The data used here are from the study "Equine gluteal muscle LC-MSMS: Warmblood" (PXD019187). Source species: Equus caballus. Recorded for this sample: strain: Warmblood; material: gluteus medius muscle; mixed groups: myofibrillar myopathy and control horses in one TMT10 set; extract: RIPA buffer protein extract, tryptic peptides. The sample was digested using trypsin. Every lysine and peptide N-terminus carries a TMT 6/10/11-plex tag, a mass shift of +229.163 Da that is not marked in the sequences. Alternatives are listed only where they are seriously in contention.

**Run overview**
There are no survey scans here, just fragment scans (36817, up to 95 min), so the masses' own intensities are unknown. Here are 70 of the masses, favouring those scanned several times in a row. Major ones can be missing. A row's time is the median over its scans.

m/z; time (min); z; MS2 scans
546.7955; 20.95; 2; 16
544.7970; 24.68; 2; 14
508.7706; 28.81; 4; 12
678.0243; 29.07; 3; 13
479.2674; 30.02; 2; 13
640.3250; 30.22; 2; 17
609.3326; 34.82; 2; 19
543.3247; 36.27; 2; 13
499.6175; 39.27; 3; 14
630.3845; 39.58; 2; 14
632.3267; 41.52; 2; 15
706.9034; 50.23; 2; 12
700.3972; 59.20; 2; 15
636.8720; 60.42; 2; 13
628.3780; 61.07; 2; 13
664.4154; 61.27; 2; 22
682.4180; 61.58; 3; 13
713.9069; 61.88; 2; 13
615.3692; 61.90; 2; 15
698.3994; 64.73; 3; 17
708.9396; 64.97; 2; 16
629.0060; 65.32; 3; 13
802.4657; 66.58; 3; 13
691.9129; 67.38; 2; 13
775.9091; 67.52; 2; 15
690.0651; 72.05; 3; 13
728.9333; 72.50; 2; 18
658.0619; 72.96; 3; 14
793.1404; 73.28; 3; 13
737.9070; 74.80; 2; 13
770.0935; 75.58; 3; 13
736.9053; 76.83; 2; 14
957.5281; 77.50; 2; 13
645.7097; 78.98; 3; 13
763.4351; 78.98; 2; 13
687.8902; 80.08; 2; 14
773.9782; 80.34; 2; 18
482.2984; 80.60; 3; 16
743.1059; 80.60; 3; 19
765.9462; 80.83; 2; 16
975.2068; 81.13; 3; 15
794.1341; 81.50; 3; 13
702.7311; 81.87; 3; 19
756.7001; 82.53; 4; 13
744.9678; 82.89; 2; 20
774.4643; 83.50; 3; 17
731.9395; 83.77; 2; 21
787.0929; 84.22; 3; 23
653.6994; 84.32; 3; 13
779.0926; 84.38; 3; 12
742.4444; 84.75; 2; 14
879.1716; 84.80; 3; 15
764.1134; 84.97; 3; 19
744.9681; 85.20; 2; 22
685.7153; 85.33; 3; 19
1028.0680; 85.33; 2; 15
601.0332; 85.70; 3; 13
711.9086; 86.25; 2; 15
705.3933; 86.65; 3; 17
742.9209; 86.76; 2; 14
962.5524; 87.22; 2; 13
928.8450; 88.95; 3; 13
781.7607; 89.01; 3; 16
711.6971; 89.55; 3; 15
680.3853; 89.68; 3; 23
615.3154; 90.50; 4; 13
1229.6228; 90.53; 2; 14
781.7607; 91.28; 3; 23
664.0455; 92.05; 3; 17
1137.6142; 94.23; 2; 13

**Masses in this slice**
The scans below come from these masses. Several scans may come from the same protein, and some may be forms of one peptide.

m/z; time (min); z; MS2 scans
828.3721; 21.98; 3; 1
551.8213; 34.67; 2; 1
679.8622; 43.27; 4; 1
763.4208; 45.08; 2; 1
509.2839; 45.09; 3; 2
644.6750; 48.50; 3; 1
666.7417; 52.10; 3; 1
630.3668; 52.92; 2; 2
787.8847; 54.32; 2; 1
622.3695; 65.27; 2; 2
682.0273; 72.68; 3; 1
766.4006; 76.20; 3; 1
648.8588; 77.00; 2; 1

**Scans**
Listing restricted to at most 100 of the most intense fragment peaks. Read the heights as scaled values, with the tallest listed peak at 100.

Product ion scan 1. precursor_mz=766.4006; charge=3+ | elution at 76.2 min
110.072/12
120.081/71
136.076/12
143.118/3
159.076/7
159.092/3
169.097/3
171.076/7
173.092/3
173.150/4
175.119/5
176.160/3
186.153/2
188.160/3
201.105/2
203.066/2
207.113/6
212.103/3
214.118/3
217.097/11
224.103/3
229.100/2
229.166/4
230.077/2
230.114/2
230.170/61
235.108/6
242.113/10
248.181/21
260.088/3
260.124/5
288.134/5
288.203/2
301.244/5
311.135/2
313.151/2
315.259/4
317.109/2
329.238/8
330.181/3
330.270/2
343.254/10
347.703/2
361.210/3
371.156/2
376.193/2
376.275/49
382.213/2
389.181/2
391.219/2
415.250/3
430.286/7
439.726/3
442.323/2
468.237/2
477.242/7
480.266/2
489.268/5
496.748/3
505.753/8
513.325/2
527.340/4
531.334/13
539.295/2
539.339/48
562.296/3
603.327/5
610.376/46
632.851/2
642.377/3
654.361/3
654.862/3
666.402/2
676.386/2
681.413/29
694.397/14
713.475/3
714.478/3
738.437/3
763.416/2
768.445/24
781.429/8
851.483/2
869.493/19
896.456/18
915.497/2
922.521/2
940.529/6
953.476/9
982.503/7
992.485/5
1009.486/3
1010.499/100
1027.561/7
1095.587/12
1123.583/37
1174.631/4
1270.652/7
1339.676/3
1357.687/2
Annotated peaks: 376.275 (y1 +K), 539.339 (y2 +Y), 610.376 (y3 +A), 681.413 (y4 +A), 768.445 (y5 +S), 869.493 (y6 +T), 940.529 (y7 +A), 1027.561 (y8 +S), 1174.631 (y9 +F), 343.254 (b1 +L), 430.286 (b2 +S), 531.334 (b3 +T), 694.397 (b4 +Y), 781.429 (b5 +S), 896.456 (b6 +D), 953.476 (b7 +G), 1010.499 (b8 +G), 1123.583 (b9 +I), 1270.652 (b10 +F), 1357.687 (b11 +S), 851.483 (y6-H2O), 922.521 (y7-H2O), 513.325 (b3-H2O), 676.386 (b4-H2O), 763.416 (b5-H2O), 992.485 (b8-H2O), 1339.676 (b11-H2O), 315.259 (a1), 666.402 (a4), 982.503 (a8), 1095.587 (a9), 159.076 (int. SA), 173.092 (int. AT), 203.066 (int. SD), 207.113 (int. FS-CO), 212.103 (int. SAA-H2O), 217.097 (int. FS-H2O), 230.077 (int. DGG), 230.114 (int. SAA), 235.108 (int. FS), 242.113 (int. SAT-H2O), 260.088 (int. SDG), 260.124 (int. SAT), 317.109 (int. SDGG), 120.081 (imm(F)), 136.076 (imm(Y)), 230.170 (cleaved tag)
Putative peptide: LSTYSDGGIFSATSAAYK (99%)
Source protein: Nebulin (NEB, F6U1P4)

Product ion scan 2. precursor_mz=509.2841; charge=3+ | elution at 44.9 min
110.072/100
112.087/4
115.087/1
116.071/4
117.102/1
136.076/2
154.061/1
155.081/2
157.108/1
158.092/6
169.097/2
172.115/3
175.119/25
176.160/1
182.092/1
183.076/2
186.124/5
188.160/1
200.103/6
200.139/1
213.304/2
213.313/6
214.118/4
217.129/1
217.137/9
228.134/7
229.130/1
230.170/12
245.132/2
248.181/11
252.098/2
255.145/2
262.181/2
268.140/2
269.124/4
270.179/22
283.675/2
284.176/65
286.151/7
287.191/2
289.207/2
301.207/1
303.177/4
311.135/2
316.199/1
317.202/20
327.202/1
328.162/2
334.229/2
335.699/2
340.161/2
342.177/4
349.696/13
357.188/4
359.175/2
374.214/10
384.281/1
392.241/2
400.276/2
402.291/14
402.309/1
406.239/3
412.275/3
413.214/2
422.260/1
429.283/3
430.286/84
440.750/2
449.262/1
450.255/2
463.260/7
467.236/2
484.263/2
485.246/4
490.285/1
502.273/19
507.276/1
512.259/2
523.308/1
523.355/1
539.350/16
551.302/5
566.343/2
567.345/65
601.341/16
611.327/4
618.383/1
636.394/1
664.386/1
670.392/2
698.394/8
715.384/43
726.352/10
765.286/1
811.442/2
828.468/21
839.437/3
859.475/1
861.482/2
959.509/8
Annotated peaks: 175.119 (y1 +R), 303.177 (y2 +Q), 374.214 (y3 +A), 502.273 (y4 +Q), 601.341 (y5 +V), 715.384 (y6 +N), 828.468 (y7 +I), 959.509 (y8 +M), 317.202 (b1 +S), 430.286 (b2 +L), 567.345 (b3 +H), 284.176 (b3^2), 349.696 (b4^2 +M), 406.239 (b5^2 +I), 463.260 (b6^2 +N), 157.108 (y1-H2O), 158.092 (y1-NH3), 286.151 (y2-NH3), 357.188 (y3-NH3), 484.263 (y4-H2O), 485.246 (y4-NH3), 412.275 (b2-H2O), 289.207 (a1), 402.291 (a2), 539.350 (a3), 186.124 (int. NV-CO), 200.103 (int. QA), 200.139 (int. IN-CO), 214.118 (int. NV), 217.137 (int. MI-CO), 228.134 (int. IN), 245.132 (int. MI), 327.202 (int. INV), 328.162 (int. QAQ), 342.177 (int. NVQ), 359.175 (int. MIN), 413.214 (int. NVQA), 110.072 (imm(H)), 112.087 (imm(R-NH3)), 230.170 (cleaved tag)
Putative peptide: SLHMINVQAQR (99%)
Source protein: Nebulin (NEB, F6U1P4)

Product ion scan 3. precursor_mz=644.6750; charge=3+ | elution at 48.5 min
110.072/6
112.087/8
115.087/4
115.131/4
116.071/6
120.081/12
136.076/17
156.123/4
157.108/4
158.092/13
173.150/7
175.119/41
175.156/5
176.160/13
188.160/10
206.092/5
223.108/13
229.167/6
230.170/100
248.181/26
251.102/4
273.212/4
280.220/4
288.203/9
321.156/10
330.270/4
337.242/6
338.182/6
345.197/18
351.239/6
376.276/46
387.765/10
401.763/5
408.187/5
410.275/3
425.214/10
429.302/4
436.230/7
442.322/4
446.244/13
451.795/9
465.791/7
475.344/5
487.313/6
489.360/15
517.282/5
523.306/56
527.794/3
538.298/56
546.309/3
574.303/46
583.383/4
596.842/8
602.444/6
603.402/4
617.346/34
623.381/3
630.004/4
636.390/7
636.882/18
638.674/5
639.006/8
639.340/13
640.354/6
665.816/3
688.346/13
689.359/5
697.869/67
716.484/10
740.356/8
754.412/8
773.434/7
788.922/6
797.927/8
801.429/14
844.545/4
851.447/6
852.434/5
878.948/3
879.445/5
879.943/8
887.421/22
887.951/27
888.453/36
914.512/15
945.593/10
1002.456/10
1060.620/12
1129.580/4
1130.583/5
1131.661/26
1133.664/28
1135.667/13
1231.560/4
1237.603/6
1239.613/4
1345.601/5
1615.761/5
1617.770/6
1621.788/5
Annotated peaks: 175.119 (y1 +R), 338.182 (y2 +Y), 425.214 (y3 +S), 538.298 (y4 +I), 740.356 (y6 +SD), 887.421 (y7 +F), 1002.456 (y8 +D), 1231.560 (y10 +TQ), 1345.601 (y11 +N), 351.239 (b2^2 +KN), 401.763 (b3^2 +T), 465.791 (b4^2 +Q), 523.306 (b5^2 +D), 596.842 (b6^2 +F), 640.354 (b7^2 +S), 697.869 (b8^2 +D), 754.412 (b9^2 +I), 797.927 (b10^2 +S), 157.108 (y1-H2O), 158.092 (y1-NH3), 321.156 (y2-NH3), 408.187 (y3-NH3), 689.359 (b8-NH3^2), 788.922 (b10-H2O^2), 638.674 (precursor-H2O^3), 639.006 (precursor-NH3^3), 112.087 (imm(R-NH3)), 120.081 (imm(F)), 136.076 (imm(Y)), 230.170 (cleaved tag), 639.340 (precursor-NH3^3 M+1)
Putative peptide: KNTQDFSDISYR (99%)
Source protein: Nebulin (NEB, F6U1P4)

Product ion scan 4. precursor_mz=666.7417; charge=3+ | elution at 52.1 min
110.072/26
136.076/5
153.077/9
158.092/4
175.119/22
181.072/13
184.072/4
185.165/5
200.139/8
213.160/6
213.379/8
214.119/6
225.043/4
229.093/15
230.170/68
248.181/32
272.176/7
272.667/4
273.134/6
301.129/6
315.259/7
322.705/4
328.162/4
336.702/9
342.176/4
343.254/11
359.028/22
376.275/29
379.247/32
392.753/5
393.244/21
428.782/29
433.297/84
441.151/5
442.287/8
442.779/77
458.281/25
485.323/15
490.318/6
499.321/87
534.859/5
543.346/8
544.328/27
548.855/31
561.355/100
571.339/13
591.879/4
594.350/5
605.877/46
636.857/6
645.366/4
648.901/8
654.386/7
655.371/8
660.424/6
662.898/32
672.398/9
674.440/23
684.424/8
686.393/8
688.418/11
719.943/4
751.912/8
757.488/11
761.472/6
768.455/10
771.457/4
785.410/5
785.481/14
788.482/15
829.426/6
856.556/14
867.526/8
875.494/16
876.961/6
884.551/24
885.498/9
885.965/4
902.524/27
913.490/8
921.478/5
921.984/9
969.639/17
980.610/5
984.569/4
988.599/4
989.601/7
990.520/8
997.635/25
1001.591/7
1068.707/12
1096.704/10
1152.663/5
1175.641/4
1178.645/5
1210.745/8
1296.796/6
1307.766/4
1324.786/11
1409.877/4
Annotated peaks: 376.275 (y1 +K), 433.297 (y2 +G), 561.355 (y3 +Q), 674.440 (y4 +I), 788.482 (y5 +N), 902.524 (y6 +N), 1001.591 (y7 +V), 672.398 (b4), 336.702 (b4^2), 785.481 (b5 +I), 393.244 (b5^2), 884.551 (b6 +V), 442.779 (b6^2), 997.635 (b7 +L), 499.321 (b7^2), 1096.704 (b8 +V), 548.855 (b8^2), 1210.745 (b9 +N), 605.877 (b9^2), 1324.786 (b10 +N), 662.898 (b10^2), 543.346 (y3-H2O), 771.457 (y5-NH3), 885.498 (y6-NH3), 984.569 (y7-NH3), 654.386 (b4-H2O), 655.371 (b4-NH3), 768.455 (b5-NH3), 867.526 (b6-NH3), 980.610 (b7-NH3), 490.318 (b7-H2O^2), 1307.766 (b10-NH3), 757.488 (a5), 856.556 (a6), 969.639 (a7), 1068.707 (a8), 1296.796 (a10), 185.165 (int. IV-CO), 213.160 (int. IV), 214.119 (int. VN), 229.093 (int. NN), 328.162 (int. VNN), 342.176 (int. NNI), 230.170 (cleaved tag)
Putative peptide: RTGQIVLVNNIQGK (99%)
Source protein: Dehydrogenase/reductase SDR family member 7C (DHRS7C, F7AS64)

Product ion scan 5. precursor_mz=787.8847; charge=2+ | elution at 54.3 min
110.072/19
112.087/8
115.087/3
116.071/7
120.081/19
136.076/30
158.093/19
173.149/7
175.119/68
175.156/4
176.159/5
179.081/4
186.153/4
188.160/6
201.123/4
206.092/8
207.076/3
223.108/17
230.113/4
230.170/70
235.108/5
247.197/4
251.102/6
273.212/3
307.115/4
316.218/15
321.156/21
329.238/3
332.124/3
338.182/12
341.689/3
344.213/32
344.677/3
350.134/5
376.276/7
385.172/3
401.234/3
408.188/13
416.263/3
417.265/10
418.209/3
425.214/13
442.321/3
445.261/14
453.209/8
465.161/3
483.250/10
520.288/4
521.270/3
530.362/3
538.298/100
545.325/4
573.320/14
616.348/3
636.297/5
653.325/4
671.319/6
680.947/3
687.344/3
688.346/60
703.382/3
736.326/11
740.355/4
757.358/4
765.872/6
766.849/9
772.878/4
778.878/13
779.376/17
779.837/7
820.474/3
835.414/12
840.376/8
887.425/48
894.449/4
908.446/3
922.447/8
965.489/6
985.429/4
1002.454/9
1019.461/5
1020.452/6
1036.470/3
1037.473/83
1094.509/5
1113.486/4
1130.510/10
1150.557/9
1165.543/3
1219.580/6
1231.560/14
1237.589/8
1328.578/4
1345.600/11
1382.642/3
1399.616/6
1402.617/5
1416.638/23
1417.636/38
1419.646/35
Relative to scan 3, the neutral mass is about 357.25 Da lighter. The peaks in common include scan 3's y1, y2, y3, y4, y6, y7, y8 and y10.
Annotated peaks: 175.119 (y1 +R), 338.182 (y2 +Y), 425.214 (y3 +S), 538.298 (y4 +I), 653.325 (y5 +D), 740.355 (y6 +S), 887.425 (y7 +F), 1002.454 (y8 +D), 1130.510 (y9 +Q), 1231.560 (y10 +T), 344.213 (b1 +N), 445.261 (b2 +T), 573.320 (b3 +Q), 688.346 (b4 +D), 835.414 (b5 +F), 922.447 (b6 +S), 1037.473 (b7 +D), 1150.557 (b8 +I), 1237.589 (b9 +S), 158.093 (y1-NH3), 321.156 (y2-NH3), 408.188 (y3-NH3), 520.288 (y4-H2O), 521.270 (y4-NH3), 636.297 (y5-NH3), 985.429 (y8-NH3), 1113.486 (y9-NH3), 671.319 (b4-NH3), 1019.461 (b7-H2O), 1020.452 (b7-NH3), 1219.580 (b9-H2O), 1382.642 (b10-H2O), 316.218 (a1), 417.265 (a2), 545.325 (a3), 894.449 (a6), 778.878 (precursor-H2O^2), 779.376 (precursor-NH3^2), 201.123 (int. IS), 223.108 (int. SY-CO), 230.113 (int. TQ), 235.108 (int. FS), 251.102 (int. SY), 332.124 (int. DFS-H2O), 350.134 (int. DFS), 465.161 (int. DFSD), 112.087 (imm(R-NH3)), 120.081 (imm(F)), 136.076 (imm(Y)), 230.170 (cleaved tag)
Putative peptide: NTQDFSDISYR (99%)
Source protein: Nebulin (NEB, F6U1P4)

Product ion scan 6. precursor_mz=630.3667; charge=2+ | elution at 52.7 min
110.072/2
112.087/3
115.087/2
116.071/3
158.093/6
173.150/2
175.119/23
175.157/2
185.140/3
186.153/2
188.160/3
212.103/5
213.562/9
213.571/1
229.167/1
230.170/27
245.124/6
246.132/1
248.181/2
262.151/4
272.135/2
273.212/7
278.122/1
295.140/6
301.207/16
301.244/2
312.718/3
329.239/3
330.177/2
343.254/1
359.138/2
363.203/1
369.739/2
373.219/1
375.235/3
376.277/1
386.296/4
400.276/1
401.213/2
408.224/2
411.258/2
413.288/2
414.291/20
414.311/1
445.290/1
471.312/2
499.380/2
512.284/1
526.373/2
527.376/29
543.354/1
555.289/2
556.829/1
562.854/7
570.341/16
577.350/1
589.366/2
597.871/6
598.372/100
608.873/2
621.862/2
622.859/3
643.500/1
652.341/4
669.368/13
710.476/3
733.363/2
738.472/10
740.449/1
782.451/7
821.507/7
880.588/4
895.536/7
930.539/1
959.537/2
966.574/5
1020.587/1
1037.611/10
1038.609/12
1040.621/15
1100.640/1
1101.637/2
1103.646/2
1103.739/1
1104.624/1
Annotated peaks: 175.119 (y1 +R), 262.151 (y2 +S), 375.235 (y3 +I), 733.363 (y6 +PNM(ox)), 959.537 (y8 +LL), 301.207 (b1 +A), 414.291 (b2 +L), 527.376 (b3 +L), 738.472 (b5 +PN), 158.093 (y1-NH3), 245.124 (y2-NH3), 669.368 (y6-CH4SO), 782.451 (y7-CH4SO), 895.536 (y8-CH4SO), 821.507 (b6-CH4SO), 273.212 (a1), 386.296 (a2), 499.380 (a3), 710.476 (a5), 598.372 (precursor-CH4SO^2), 621.862 (precursor-NH3^2), 359.138 (int. PNM(ox)), 112.087 (imm(R-NH3)), 230.170 (cleaved tag), 246.132 (y2-NH3 M+1)
Putative peptide: ALLPNM(ox)ISR (99%)
Source protein: Dehydrogenase/reductase SDR family member 7C (DHRS7C, F7AS64)

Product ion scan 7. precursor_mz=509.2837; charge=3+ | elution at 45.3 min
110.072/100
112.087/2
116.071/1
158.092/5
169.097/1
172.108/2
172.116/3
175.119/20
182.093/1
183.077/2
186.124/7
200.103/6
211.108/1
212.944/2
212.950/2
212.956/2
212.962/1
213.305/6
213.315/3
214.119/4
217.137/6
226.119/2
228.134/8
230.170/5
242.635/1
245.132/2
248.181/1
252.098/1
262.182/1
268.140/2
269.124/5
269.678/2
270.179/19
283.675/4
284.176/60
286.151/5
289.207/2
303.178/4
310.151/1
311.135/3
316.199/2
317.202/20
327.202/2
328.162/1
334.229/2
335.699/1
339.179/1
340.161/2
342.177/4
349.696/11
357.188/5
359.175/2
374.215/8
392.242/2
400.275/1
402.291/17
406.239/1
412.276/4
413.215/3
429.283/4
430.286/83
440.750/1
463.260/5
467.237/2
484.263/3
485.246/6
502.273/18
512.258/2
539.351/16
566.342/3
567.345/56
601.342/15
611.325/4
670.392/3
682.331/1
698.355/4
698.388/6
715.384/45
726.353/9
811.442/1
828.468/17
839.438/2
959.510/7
The same precursor as scan 2 and at about the same time. Recurring here: scan 2's y1, y2, y3, y4, y5, y6, y7 and y8.
Annotated peaks: 175.119 (y1 +R), 303.178 (y2 +Q), 374.215 (y3 +A), 502.273 (y4 +Q), 601.342 (y5 +V), 715.384 (y6 +N), 828.468 (y7 +I), 959.510 (y8 +M), 317.202 (b1 +S), 430.286 (b2 +L), 567.345 (b3 +H), 284.176 (b3^2), 698.388 (b4 +M), 349.696 (b4^2), 406.239 (b5^2 +I), 463.260 (b6^2 +N), 158.092 (y1-NH3), 286.151 (y2-NH3), 357.188 (y3-NH3), 484.263 (y4-H2O), 485.246 (y4-NH3), 698.355 (y6-NH3), 412.276 (b2-H2O), 289.207 (a1), 402.291 (a2), 539.351 (a3), 670.392 (a4), 172.108 (int. QA-CO), 186.124 (int. NV-CO), 200.103 (int. QA), 214.119 (int. NV), 217.137 (int. MI-CO), 228.134 (int. IN), 245.132 (int. MI), 327.202 (int. INV), 328.162 (int. QAQ), 342.177 (int. NVQ), 359.175 (int. MIN), 413.215 (int. NVQA), 110.072 (imm(H)), 112.087 (imm(R-NH3)), 230.170 (cleaved tag)
Putative peptide: SLHMINVQAQR (99%)
Source protein: Nebulin (NEB, F6U1P4)

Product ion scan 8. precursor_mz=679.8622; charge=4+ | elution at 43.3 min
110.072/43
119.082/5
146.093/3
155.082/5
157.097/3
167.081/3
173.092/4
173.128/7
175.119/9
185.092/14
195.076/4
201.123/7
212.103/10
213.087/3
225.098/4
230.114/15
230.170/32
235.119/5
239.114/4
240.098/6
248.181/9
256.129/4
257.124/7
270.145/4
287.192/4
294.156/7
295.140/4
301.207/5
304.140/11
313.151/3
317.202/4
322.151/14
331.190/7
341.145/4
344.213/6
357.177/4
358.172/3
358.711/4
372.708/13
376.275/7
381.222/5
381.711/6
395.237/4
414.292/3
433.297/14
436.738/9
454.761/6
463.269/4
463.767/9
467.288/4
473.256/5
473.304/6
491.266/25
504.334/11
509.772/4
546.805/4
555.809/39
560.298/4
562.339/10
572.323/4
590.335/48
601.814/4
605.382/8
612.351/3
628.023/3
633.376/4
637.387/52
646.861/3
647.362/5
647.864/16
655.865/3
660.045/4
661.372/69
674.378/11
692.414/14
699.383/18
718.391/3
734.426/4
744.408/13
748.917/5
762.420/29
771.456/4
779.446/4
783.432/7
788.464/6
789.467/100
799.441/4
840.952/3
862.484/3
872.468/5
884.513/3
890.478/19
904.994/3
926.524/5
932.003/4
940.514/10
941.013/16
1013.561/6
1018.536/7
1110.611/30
Annotated peaks: 376.275 (y1 +K), 433.297 (y2 +G), 504.334 (y3 +A), 605.382 (y4 +T), 692.414 (y5 +S), 789.467 (y6 +P), 395.237 (y6^2), 926.524 (y7 +H), 463.767 (y7^2), 1013.561 (y8 +S), 1110.611 (y9 +P), 555.809 (y9^2), 612.351 (y10^2 +I), 655.865 (y11^2 +S), 699.383 (y12^2 +S), 748.917 (y13^2 +V), 799.441 (y14^2 +T), 317.202 (b1 +S), 491.266 (b3 +SS), 590.335 (b4 +V), 661.372 (b5 +A), 762.420 (b6 +T), 890.478 (b7 +Q), 1018.536 (b8 +Q), 771.456 (y6-H2O), 454.761 (y7-H2O^2), 546.805 (y9-H2O^2), 646.861 (y11-H2O^2), 840.952 (y15-H2O^2), 904.994 (y16-H2O^2), 473.256 (b3-H2O), 572.323 (b4-H2O), 744.408 (b6-H2O), 872.468 (b7-H2O), 463.269 (a3), 562.339 (a4), 633.376 (a5), 734.426 (a6), 862.484 (a7), 155.082 (int. AT-H2O), 157.097 (int. PS-CO), 167.081 (int. PS-H2O), 173.092 (int. AT), 173.128 (int. TV-CO), 185.092 (int. PS), 201.123 (int. TV), 212.103 (int. TQ-H2O), 225.098 (int. SH), 230.114 (int. TQ), 235.119 (int. HP), 257.124 (int. QQ), 304.140 (int. PSH-H2O), 322.151 (int. PSH), 357.177 (int. PSTA), 358.172 (int. TQQ), 110.072 (imm(H)), 230.170 (cleaved tag)
Putative peptide: SSSVATQQTTVSSIPSHPSTAGK (99%)
Source protein: Nebulin (NEB, F6U1P4)

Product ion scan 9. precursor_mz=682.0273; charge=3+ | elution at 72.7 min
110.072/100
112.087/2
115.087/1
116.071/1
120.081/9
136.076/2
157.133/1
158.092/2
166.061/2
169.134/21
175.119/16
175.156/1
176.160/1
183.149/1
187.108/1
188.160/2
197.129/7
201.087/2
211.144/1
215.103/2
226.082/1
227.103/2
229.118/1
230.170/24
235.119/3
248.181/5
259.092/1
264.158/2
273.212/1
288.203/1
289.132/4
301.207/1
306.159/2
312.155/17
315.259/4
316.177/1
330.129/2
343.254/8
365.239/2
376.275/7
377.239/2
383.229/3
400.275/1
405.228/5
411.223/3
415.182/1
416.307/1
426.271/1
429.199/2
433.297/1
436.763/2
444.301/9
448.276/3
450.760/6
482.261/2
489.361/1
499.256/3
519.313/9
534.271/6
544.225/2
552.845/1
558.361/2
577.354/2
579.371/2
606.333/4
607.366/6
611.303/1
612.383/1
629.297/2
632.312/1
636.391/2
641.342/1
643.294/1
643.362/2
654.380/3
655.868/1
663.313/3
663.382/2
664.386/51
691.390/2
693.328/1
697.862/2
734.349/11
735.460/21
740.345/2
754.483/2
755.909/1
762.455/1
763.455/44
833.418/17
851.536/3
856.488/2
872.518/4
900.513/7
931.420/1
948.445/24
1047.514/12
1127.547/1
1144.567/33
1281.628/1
Annotated peaks: 175.119 (y1 +R), 306.159 (y2 +M), 405.228 (y3 +V), 534.271 (y4 +E), 663.313 (y5 +E), 734.349 (y6 +A), 833.418 (y7 +V), 948.445 (y8 +D), 1047.514 (y9 +V), 1144.567 (y10 +P), 1281.628 (y11 +H), 343.254 (b1 +L), 444.301 (b2 +T), 607.366 (b3 +Y), 664.386 (b4 +G), 763.455 (b5 +V), 900.513 (b6 +H), 450.760 (b6^2), 606.333 (b9^2 +PVD), 655.868 (b10^2 +V), 691.390 (b11^2 +A), 755.909 (b12^2 +E), 158.092 (y1-NH3), 289.132 (y2-NH3), 931.420 (y8-NH3), 1127.547 (y10-NH3), 632.312 (y11-H2O^2), 315.259 (a1), 416.307 (a2), 579.371 (a3), 636.391 (a4), 735.460 (a5), 872.518 (a6), 169.134 (int. PV-CO), 187.108 (int. VD-CO), 197.129 (int. PV), 201.087 (int. AE), 215.103 (int. VD), 229.118 (int. EV), 235.119 (int. HP), 259.092 (int. EE), 312.155 (int. PVD), 330.129 (int. AEE), 411.223 (int. PVDV), 415.182 (int. DVAE), 429.199 (int. VAEE), 482.261 (int. PVDVA), 611.303 (int. PVDVAE), 110.072 (imm(H)), 112.087 (imm(R-NH3)), 136.076 (imm(Y)), 230.170 (cleaved tag)
Putative peptide: LTYGVHPVDVAEEVMR (99%)
Source protein: Dehydrogenase/reductase SDR family member 7C (DHRS7C, F7AS64)

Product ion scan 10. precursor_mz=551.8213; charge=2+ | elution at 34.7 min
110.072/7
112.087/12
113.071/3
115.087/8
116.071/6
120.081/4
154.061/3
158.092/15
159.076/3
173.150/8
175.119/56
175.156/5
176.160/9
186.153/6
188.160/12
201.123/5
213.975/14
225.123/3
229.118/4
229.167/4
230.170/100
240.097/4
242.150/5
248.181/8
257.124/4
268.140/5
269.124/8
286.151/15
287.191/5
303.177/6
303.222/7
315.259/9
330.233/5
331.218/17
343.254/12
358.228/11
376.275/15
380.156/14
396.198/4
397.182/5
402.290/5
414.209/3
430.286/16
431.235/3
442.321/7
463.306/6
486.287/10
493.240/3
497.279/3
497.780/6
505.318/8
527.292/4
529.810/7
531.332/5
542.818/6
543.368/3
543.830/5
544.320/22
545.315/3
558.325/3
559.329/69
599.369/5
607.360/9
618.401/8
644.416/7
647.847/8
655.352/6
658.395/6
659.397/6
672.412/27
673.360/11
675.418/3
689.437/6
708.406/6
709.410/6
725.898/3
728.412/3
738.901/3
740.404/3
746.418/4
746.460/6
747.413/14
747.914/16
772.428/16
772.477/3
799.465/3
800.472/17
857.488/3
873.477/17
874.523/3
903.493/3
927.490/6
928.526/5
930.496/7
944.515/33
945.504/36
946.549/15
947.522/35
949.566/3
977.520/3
Annotated peaks: 175.119 (y1 +R), 303.177 (y2 +Q), 431.235 (y3 +Q), 544.320 (y4 +L), 673.360 (y5 +E), 772.428 (y6 +V), 331.218 (b1 +T), 430.286 (b2 +V), 559.329 (b3 +E), 672.412 (b4 +L), 800.472 (b5 +Q), 928.526 (b6 +Q), 158.092 (y1-NH3), 286.151 (y2-NH3), 414.209 (y3-NH3), 527.292 (y4-NH3), 655.352 (y5-H2O), 303.222 (a1), 402.290 (a2), 531.332 (a3), 644.416 (a4), 772.477 (a5), 542.818 (precursor-H2O^2), 112.087 (imm(R-NH3)), 230.170 (cleaved tag), 545.315 (y4 M+1)
Putative peptide: TVELQQR (99%)
Source protein: Nebulin (NEB, F6U1P4)

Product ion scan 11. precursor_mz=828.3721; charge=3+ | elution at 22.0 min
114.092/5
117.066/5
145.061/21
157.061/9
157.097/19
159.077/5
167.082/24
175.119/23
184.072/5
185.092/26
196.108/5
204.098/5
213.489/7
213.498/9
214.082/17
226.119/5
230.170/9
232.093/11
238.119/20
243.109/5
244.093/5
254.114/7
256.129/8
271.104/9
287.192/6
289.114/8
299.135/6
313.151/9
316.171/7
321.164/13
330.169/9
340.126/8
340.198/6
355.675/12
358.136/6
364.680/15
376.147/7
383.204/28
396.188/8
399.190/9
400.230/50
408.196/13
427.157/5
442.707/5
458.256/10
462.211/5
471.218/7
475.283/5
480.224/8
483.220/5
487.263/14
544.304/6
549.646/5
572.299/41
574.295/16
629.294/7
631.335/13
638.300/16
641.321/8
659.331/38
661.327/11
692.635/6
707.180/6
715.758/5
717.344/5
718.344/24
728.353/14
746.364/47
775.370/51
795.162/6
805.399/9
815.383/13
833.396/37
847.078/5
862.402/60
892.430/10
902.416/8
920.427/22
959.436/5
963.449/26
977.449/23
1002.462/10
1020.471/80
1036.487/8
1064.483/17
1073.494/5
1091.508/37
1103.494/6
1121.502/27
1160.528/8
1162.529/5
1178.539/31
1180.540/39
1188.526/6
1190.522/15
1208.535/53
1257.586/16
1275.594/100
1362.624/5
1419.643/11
Annotated peaks: 175.119 (y1 +R), 400.230 (y4 +PGA), 487.263 (y5 +S), 574.295 (y6 +S), 661.327 (y7 +S), 718.344 (y8 +G), 775.370 (y9 +G), 862.402 (y10 +S), 963.449 (y11 +T), 1020.471 (y12 +G), 1091.508 (y13 +A), 1178.539 (y14 +S), 1275.594 (y15 +P), 638.300 (y15^2), 1362.624 (y16 +S), 1419.643 (y17 +G), 287.192 (b1 +G), 458.256 (b4 +GGG), 572.299 (b5 +N), 659.331 (b6 +S), 746.364 (b7 +S), 833.396 (b8 +S), 920.427 (b9 +S), 977.449 (b10 +G), 1064.483 (b11 +S), 1121.502 (b12 +G), 1208.535 (b13 +S), 383.204 (y4-NH3), 1002.462 (y12-H2O), 1073.494 (y13-H2O), 1160.528 (y14-H2O), 1257.586 (y15-H2O), 629.294 (y15-H2O^2), 641.321 (b6-H2O), 728.353 (b7-H2O), 815.383 (b8-H2O), 902.416 (b9-H2O), 959.436 (b10-H2O), 1103.494 (b12-H2O), 1190.522 (b13-H2O), 544.304 (a5), 631.335 (a6), 805.399 (a8), 892.430 (a9), 1036.487 (a11), 1180.540 (a13), 117.066 (int. SG-CO), 145.061 (int. SG), 157.097 (int. SP-CO), 159.077 (int. SA), 167.082 (int. SP-H2O), 185.092 (int. SP), 214.082 (int. SSG-H2O), 226.119 (int. PGA), 232.093 (int. SSG), 238.119 (int. PSA-H2O), 256.129 (int. PSA), 271.104 (int. NSS-H2O), 289.114 (int. NSS), 313.151 (int. PSAG), 376.147 (int. NSSS), 230.170 (cleaved tag)
Putative peptide: GGGGNSSSSGSGSPSAGTSGGSSSPGAR (99%)
Source protein: Aspartyl/asparaginyl beta-hydroxylase (ASPH, A0A3Q2LSJ6)

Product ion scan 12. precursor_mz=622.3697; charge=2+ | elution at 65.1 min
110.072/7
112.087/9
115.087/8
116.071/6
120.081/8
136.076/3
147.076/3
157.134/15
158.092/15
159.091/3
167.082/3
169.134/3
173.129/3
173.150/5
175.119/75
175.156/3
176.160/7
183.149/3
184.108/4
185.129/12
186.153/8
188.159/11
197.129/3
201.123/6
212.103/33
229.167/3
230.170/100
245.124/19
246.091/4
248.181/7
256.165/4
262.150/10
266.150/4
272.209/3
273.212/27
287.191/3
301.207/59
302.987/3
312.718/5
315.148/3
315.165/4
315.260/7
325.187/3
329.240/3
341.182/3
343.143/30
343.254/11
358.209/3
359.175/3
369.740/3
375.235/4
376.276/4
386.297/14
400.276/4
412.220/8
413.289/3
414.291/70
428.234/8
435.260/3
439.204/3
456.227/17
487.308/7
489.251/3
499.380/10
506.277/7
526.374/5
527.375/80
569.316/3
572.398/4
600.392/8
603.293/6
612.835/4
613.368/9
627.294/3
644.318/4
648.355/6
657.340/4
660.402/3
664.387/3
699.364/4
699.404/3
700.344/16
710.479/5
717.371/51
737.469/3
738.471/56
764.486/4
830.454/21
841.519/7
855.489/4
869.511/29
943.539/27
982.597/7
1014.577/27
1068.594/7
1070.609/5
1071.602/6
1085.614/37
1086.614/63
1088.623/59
Relative to scan 6, this peptide measures about 15.99 Da lighter. The peaks in common include that scan's b1, b2, b3, b5, y1, y2 and y3. Shifted by that mass: that scan's y6 to 717.371, y8 to 943.539.
Annotated peaks: 175.119 (y1 +R), 262.150 (y2 +S), 375.235 (y3 +I), 506.277 (y4 +M), 717.371 (y6 +PN), 830.454 (y7 +L), 943.539 (y8 +L), 301.207 (b1 +A), 414.291 (b2 +L), 527.375 (b3 +L), 738.471 (b5 +PN), 869.511 (b6 +M), 982.597 (b7 +I), 158.092 (y1-NH3), 245.124 (y2-NH3), 358.209 (y3-NH3), 489.251 (y4-NH3), 603.293 (y5-NH3), 699.364 (y6-H2O), 700.344 (y6-NH3), 273.212 (a1), 386.297 (a2), 499.380 (a3), 710.479 (a5), 841.519 (a6), 613.368 (precursor-H2O^2), 173.129 (int. IS-CO), 184.108 (int. PN-CO), 201.123 (int. IS), 212.103 (int. PN), 246.091 (int. NM), 325.187 (int. LPN), 343.143 (int. PNM), 359.175 (int. NMI), 456.227 (int. LPNM), 112.087 (imm(R-NH3)), 230.170 (cleaved tag)
Putative peptide: ALLPNMISR (99%)
Source protein: Dehydrogenase/reductase SDR family member 7C (DHRS7C, F7AS64)

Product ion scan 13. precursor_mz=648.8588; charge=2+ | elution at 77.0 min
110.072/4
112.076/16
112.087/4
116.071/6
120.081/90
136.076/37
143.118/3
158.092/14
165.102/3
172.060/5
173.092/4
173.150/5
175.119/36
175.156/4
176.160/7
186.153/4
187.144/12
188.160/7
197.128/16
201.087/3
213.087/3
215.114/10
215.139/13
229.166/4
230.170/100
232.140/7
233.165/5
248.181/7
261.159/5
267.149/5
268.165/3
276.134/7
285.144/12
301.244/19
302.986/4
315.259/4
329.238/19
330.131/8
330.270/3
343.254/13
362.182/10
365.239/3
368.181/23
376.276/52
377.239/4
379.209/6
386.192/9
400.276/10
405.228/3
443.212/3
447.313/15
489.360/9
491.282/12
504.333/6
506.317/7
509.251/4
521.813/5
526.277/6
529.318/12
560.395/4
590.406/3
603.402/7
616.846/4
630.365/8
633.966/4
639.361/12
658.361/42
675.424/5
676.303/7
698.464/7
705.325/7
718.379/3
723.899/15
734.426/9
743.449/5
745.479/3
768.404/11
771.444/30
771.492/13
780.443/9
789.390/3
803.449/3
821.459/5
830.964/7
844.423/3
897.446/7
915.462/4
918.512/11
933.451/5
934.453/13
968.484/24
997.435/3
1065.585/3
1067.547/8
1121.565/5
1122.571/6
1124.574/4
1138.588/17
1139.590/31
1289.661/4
Annotated peaks: 175.119 (y1 +R), 232.140 (y2 +G), 379.209 (y3 +F), 526.277 (y4 +F), 639.361 (y5 +I), 768.404 (y6 +E), 897.446 (y7 +E), 968.484 (y8 +A), 329.238 (b1 +V), 400.276 (b2 +A), 529.318 (b3 +E), 658.361 (b4 +E), 771.444 (b5 +I), 918.512 (b6 +F), 1065.585 (b7 +F), 158.092 (y1-NH3), 215.114 (y2-NH3), 362.182 (y3-NH3), 509.251 (y4-NH3), 301.244 (a1), 630.365 (a4), 743.449 (a5), 330.131 (int. AEE), 443.212 (int. AEEI), 112.087 (imm(R-NH3)), 120.081 (imm(F)), 230.170 (cleaved tag)
Putative peptide: VAEEIFFGR (99%)
Source protein: AFG3 like matrix AAA peptidase subunit 2 (AFG3L2, A0A3Q2GTN7)

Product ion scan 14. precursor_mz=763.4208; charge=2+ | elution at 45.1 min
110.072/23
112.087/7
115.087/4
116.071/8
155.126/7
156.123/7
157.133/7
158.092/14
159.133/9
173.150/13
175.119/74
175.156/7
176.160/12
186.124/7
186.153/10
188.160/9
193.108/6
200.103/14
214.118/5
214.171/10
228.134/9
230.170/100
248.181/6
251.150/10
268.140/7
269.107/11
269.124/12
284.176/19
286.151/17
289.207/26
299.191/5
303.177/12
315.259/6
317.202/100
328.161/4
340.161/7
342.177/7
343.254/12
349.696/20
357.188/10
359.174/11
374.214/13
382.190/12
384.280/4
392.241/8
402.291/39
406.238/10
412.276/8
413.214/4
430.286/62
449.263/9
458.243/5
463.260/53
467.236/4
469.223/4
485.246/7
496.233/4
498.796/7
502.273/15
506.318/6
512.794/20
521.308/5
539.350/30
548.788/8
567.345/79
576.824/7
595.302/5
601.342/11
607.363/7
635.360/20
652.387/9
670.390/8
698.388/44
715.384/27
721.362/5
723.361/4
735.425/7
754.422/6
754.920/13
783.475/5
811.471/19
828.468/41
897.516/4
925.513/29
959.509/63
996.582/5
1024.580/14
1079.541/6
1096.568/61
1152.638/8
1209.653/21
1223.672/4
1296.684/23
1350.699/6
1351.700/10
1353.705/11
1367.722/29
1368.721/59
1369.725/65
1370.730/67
Same neutral mass as scan 7, at another charge and at about the same time. The peaks in common include that scan's y1, y2, y3, y4, y5, y6, y7 and y8.
Annotated peaks: 175.119 (y1 +R), 303.177 (y2 +Q), 374.214 (y3 +A), 502.273 (y4 +Q), 601.342 (y5 +V), 715.384 (y6 +N), 828.468 (y7 +I), 959.509 (y8 +M), 1096.568 (y9 +H), 548.788 (y9^2), 1209.653 (y10 +L), 317.202 (b1 +S), 430.286 (b2 +L), 567.345 (b3 +H), 698.388 (b4 +M), 811.471 (b5 +I), 406.238 (b5^2), 925.513 (b6 +N), 463.260 (b6^2), 1024.580 (b7 +V), 512.794 (b7^2), 1152.638 (b8 +Q), 576.824 (b8^2), 1223.672 (b9 +A), 158.092 (y1-NH3), 286.151 (y2-NH3), 357.188 (y3-NH3), 485.246 (y4-NH3), 1079.541 (y9-NH3), 412.276 (b2-H2O), 289.207 (a1), 402.291 (a2), 539.350 (a3), 670.390 (a4), 783.475 (a5), 897.516 (a6), 996.582 (a7), 754.422 (precursor-H2O^2), 754.920 (precursor-NH3^2), 186.124 (int. NV-CO), 200.103 (int. QA), 214.118 (int. NV), 228.134 (int. IN), 251.150 (int. LH), 269.107 (int. HM), 328.161 (int. QAQ), 342.177 (int. NVQ), 359.174 (int. MIN), 382.190 (int. LHM), 413.214 (int. NVQA), 458.243 (int. MINV), 496.233 (int. HMIN), 110.072 (imm(H)), 112.087 (imm(R-NH3)), 230.170 (cleaved tag)
Putative peptide: SLHMINVQAQR (99%)
Source protein: Nebulin (NEB, F6U1P4)

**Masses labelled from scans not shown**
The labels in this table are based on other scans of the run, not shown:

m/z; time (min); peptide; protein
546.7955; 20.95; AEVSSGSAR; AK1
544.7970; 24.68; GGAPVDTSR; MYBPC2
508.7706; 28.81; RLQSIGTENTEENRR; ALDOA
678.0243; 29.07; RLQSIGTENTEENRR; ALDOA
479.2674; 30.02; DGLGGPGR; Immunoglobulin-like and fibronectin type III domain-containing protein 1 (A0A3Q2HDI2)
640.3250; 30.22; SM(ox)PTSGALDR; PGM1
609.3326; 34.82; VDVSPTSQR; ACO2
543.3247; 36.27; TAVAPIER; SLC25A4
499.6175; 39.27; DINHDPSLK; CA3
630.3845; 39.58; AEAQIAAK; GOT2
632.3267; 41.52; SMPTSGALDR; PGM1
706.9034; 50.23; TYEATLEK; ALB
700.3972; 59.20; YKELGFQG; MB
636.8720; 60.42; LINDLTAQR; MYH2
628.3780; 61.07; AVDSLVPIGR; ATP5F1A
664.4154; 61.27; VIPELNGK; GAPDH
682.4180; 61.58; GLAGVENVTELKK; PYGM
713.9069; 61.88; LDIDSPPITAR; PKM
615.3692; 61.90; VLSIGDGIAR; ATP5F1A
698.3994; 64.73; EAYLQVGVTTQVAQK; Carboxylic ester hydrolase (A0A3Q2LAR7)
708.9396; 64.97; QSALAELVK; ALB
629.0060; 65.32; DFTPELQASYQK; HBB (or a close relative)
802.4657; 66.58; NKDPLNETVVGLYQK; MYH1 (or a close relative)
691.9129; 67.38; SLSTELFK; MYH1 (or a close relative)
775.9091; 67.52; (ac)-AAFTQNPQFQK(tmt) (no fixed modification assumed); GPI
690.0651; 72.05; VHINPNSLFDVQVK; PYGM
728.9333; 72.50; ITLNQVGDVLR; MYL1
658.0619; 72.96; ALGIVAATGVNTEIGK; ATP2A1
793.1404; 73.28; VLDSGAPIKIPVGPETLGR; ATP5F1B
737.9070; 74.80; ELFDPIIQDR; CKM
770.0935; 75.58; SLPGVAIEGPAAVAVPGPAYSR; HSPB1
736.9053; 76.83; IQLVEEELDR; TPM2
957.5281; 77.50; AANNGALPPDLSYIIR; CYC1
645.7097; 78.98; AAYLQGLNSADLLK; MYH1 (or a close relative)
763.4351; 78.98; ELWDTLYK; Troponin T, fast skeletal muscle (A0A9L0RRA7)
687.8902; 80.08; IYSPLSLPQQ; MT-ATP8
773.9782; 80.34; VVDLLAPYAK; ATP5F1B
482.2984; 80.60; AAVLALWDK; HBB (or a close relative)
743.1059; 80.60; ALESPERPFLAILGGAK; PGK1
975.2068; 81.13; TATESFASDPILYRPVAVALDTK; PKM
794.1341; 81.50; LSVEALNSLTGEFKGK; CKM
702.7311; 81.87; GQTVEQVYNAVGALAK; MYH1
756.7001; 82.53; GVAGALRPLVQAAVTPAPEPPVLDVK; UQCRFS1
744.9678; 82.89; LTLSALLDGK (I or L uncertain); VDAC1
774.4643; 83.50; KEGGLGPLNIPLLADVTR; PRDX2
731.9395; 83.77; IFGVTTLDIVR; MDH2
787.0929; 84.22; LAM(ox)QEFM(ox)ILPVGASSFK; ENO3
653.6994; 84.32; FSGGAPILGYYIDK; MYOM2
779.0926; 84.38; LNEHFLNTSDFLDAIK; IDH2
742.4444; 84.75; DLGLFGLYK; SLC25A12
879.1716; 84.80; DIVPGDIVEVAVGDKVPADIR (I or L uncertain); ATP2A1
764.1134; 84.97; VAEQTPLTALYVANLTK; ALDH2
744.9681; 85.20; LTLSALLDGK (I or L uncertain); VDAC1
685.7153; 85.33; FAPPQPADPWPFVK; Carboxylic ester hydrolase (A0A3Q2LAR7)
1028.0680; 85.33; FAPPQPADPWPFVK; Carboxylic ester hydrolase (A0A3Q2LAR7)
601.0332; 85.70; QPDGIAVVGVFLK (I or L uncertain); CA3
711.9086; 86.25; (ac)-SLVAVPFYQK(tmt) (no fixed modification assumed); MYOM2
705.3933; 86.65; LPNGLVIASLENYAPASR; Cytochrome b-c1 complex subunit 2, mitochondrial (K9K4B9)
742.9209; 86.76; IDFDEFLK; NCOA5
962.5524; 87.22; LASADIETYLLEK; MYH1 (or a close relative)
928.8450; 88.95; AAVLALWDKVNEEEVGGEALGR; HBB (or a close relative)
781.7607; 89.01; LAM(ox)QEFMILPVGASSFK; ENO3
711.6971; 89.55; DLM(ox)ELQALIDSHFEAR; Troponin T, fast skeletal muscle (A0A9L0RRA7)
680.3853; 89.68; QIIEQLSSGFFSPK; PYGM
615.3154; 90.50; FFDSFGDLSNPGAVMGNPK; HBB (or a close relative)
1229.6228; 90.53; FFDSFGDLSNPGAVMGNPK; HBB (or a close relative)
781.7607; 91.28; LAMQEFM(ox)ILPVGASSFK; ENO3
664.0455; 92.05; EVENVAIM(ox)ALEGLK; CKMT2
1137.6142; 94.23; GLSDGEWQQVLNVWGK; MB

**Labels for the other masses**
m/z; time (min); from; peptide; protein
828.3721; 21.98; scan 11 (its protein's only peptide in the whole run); GGGGNSSSSGSGSPSAGTSGGSSSPGAR; ASPH (rests on one peptide)
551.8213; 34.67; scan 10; TVELQQR; NEB
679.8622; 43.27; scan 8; SSSVATQQTTVSSIPSHPSTAGK; NEB
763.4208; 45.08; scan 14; SLHMINVQAQR; NEB
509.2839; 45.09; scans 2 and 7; SLHMINVQAQR; NEB
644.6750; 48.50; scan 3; KNTQDFSDISYR; NEB
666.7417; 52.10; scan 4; RTGQIVLVNNIQGK; DHRS7C
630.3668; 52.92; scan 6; ALLPNM(ox)ISR; DHRS7C
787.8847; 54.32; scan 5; NTQDFSDISYR; NEB
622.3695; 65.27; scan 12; ALLPNMISR; DHRS7C
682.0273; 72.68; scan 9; LTYGVHPVDVAEEVMR; DHRS7C
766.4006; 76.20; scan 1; LSTYSDGGIFSATSAAYK; NEB
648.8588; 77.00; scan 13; VAEEIFFGR; AFG3L2
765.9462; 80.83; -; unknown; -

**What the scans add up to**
- Scans 1, 2, 3, 5, 7, 8, 10 and 14: 6 peptides of Nebulin (NEB, F6U1P4). These scans cover residues 7861-7872, 7920-7930, 7961-7978 and 7982-8011 of its 8067 residues.
- Scans 4, 6, 9 and 12: 3 peptides of Dehydrogenase/reductase SDR family member 7C (DHRS7C, F7AS64). These scans cover residues 161-183 and 249-264 of its 312 residues.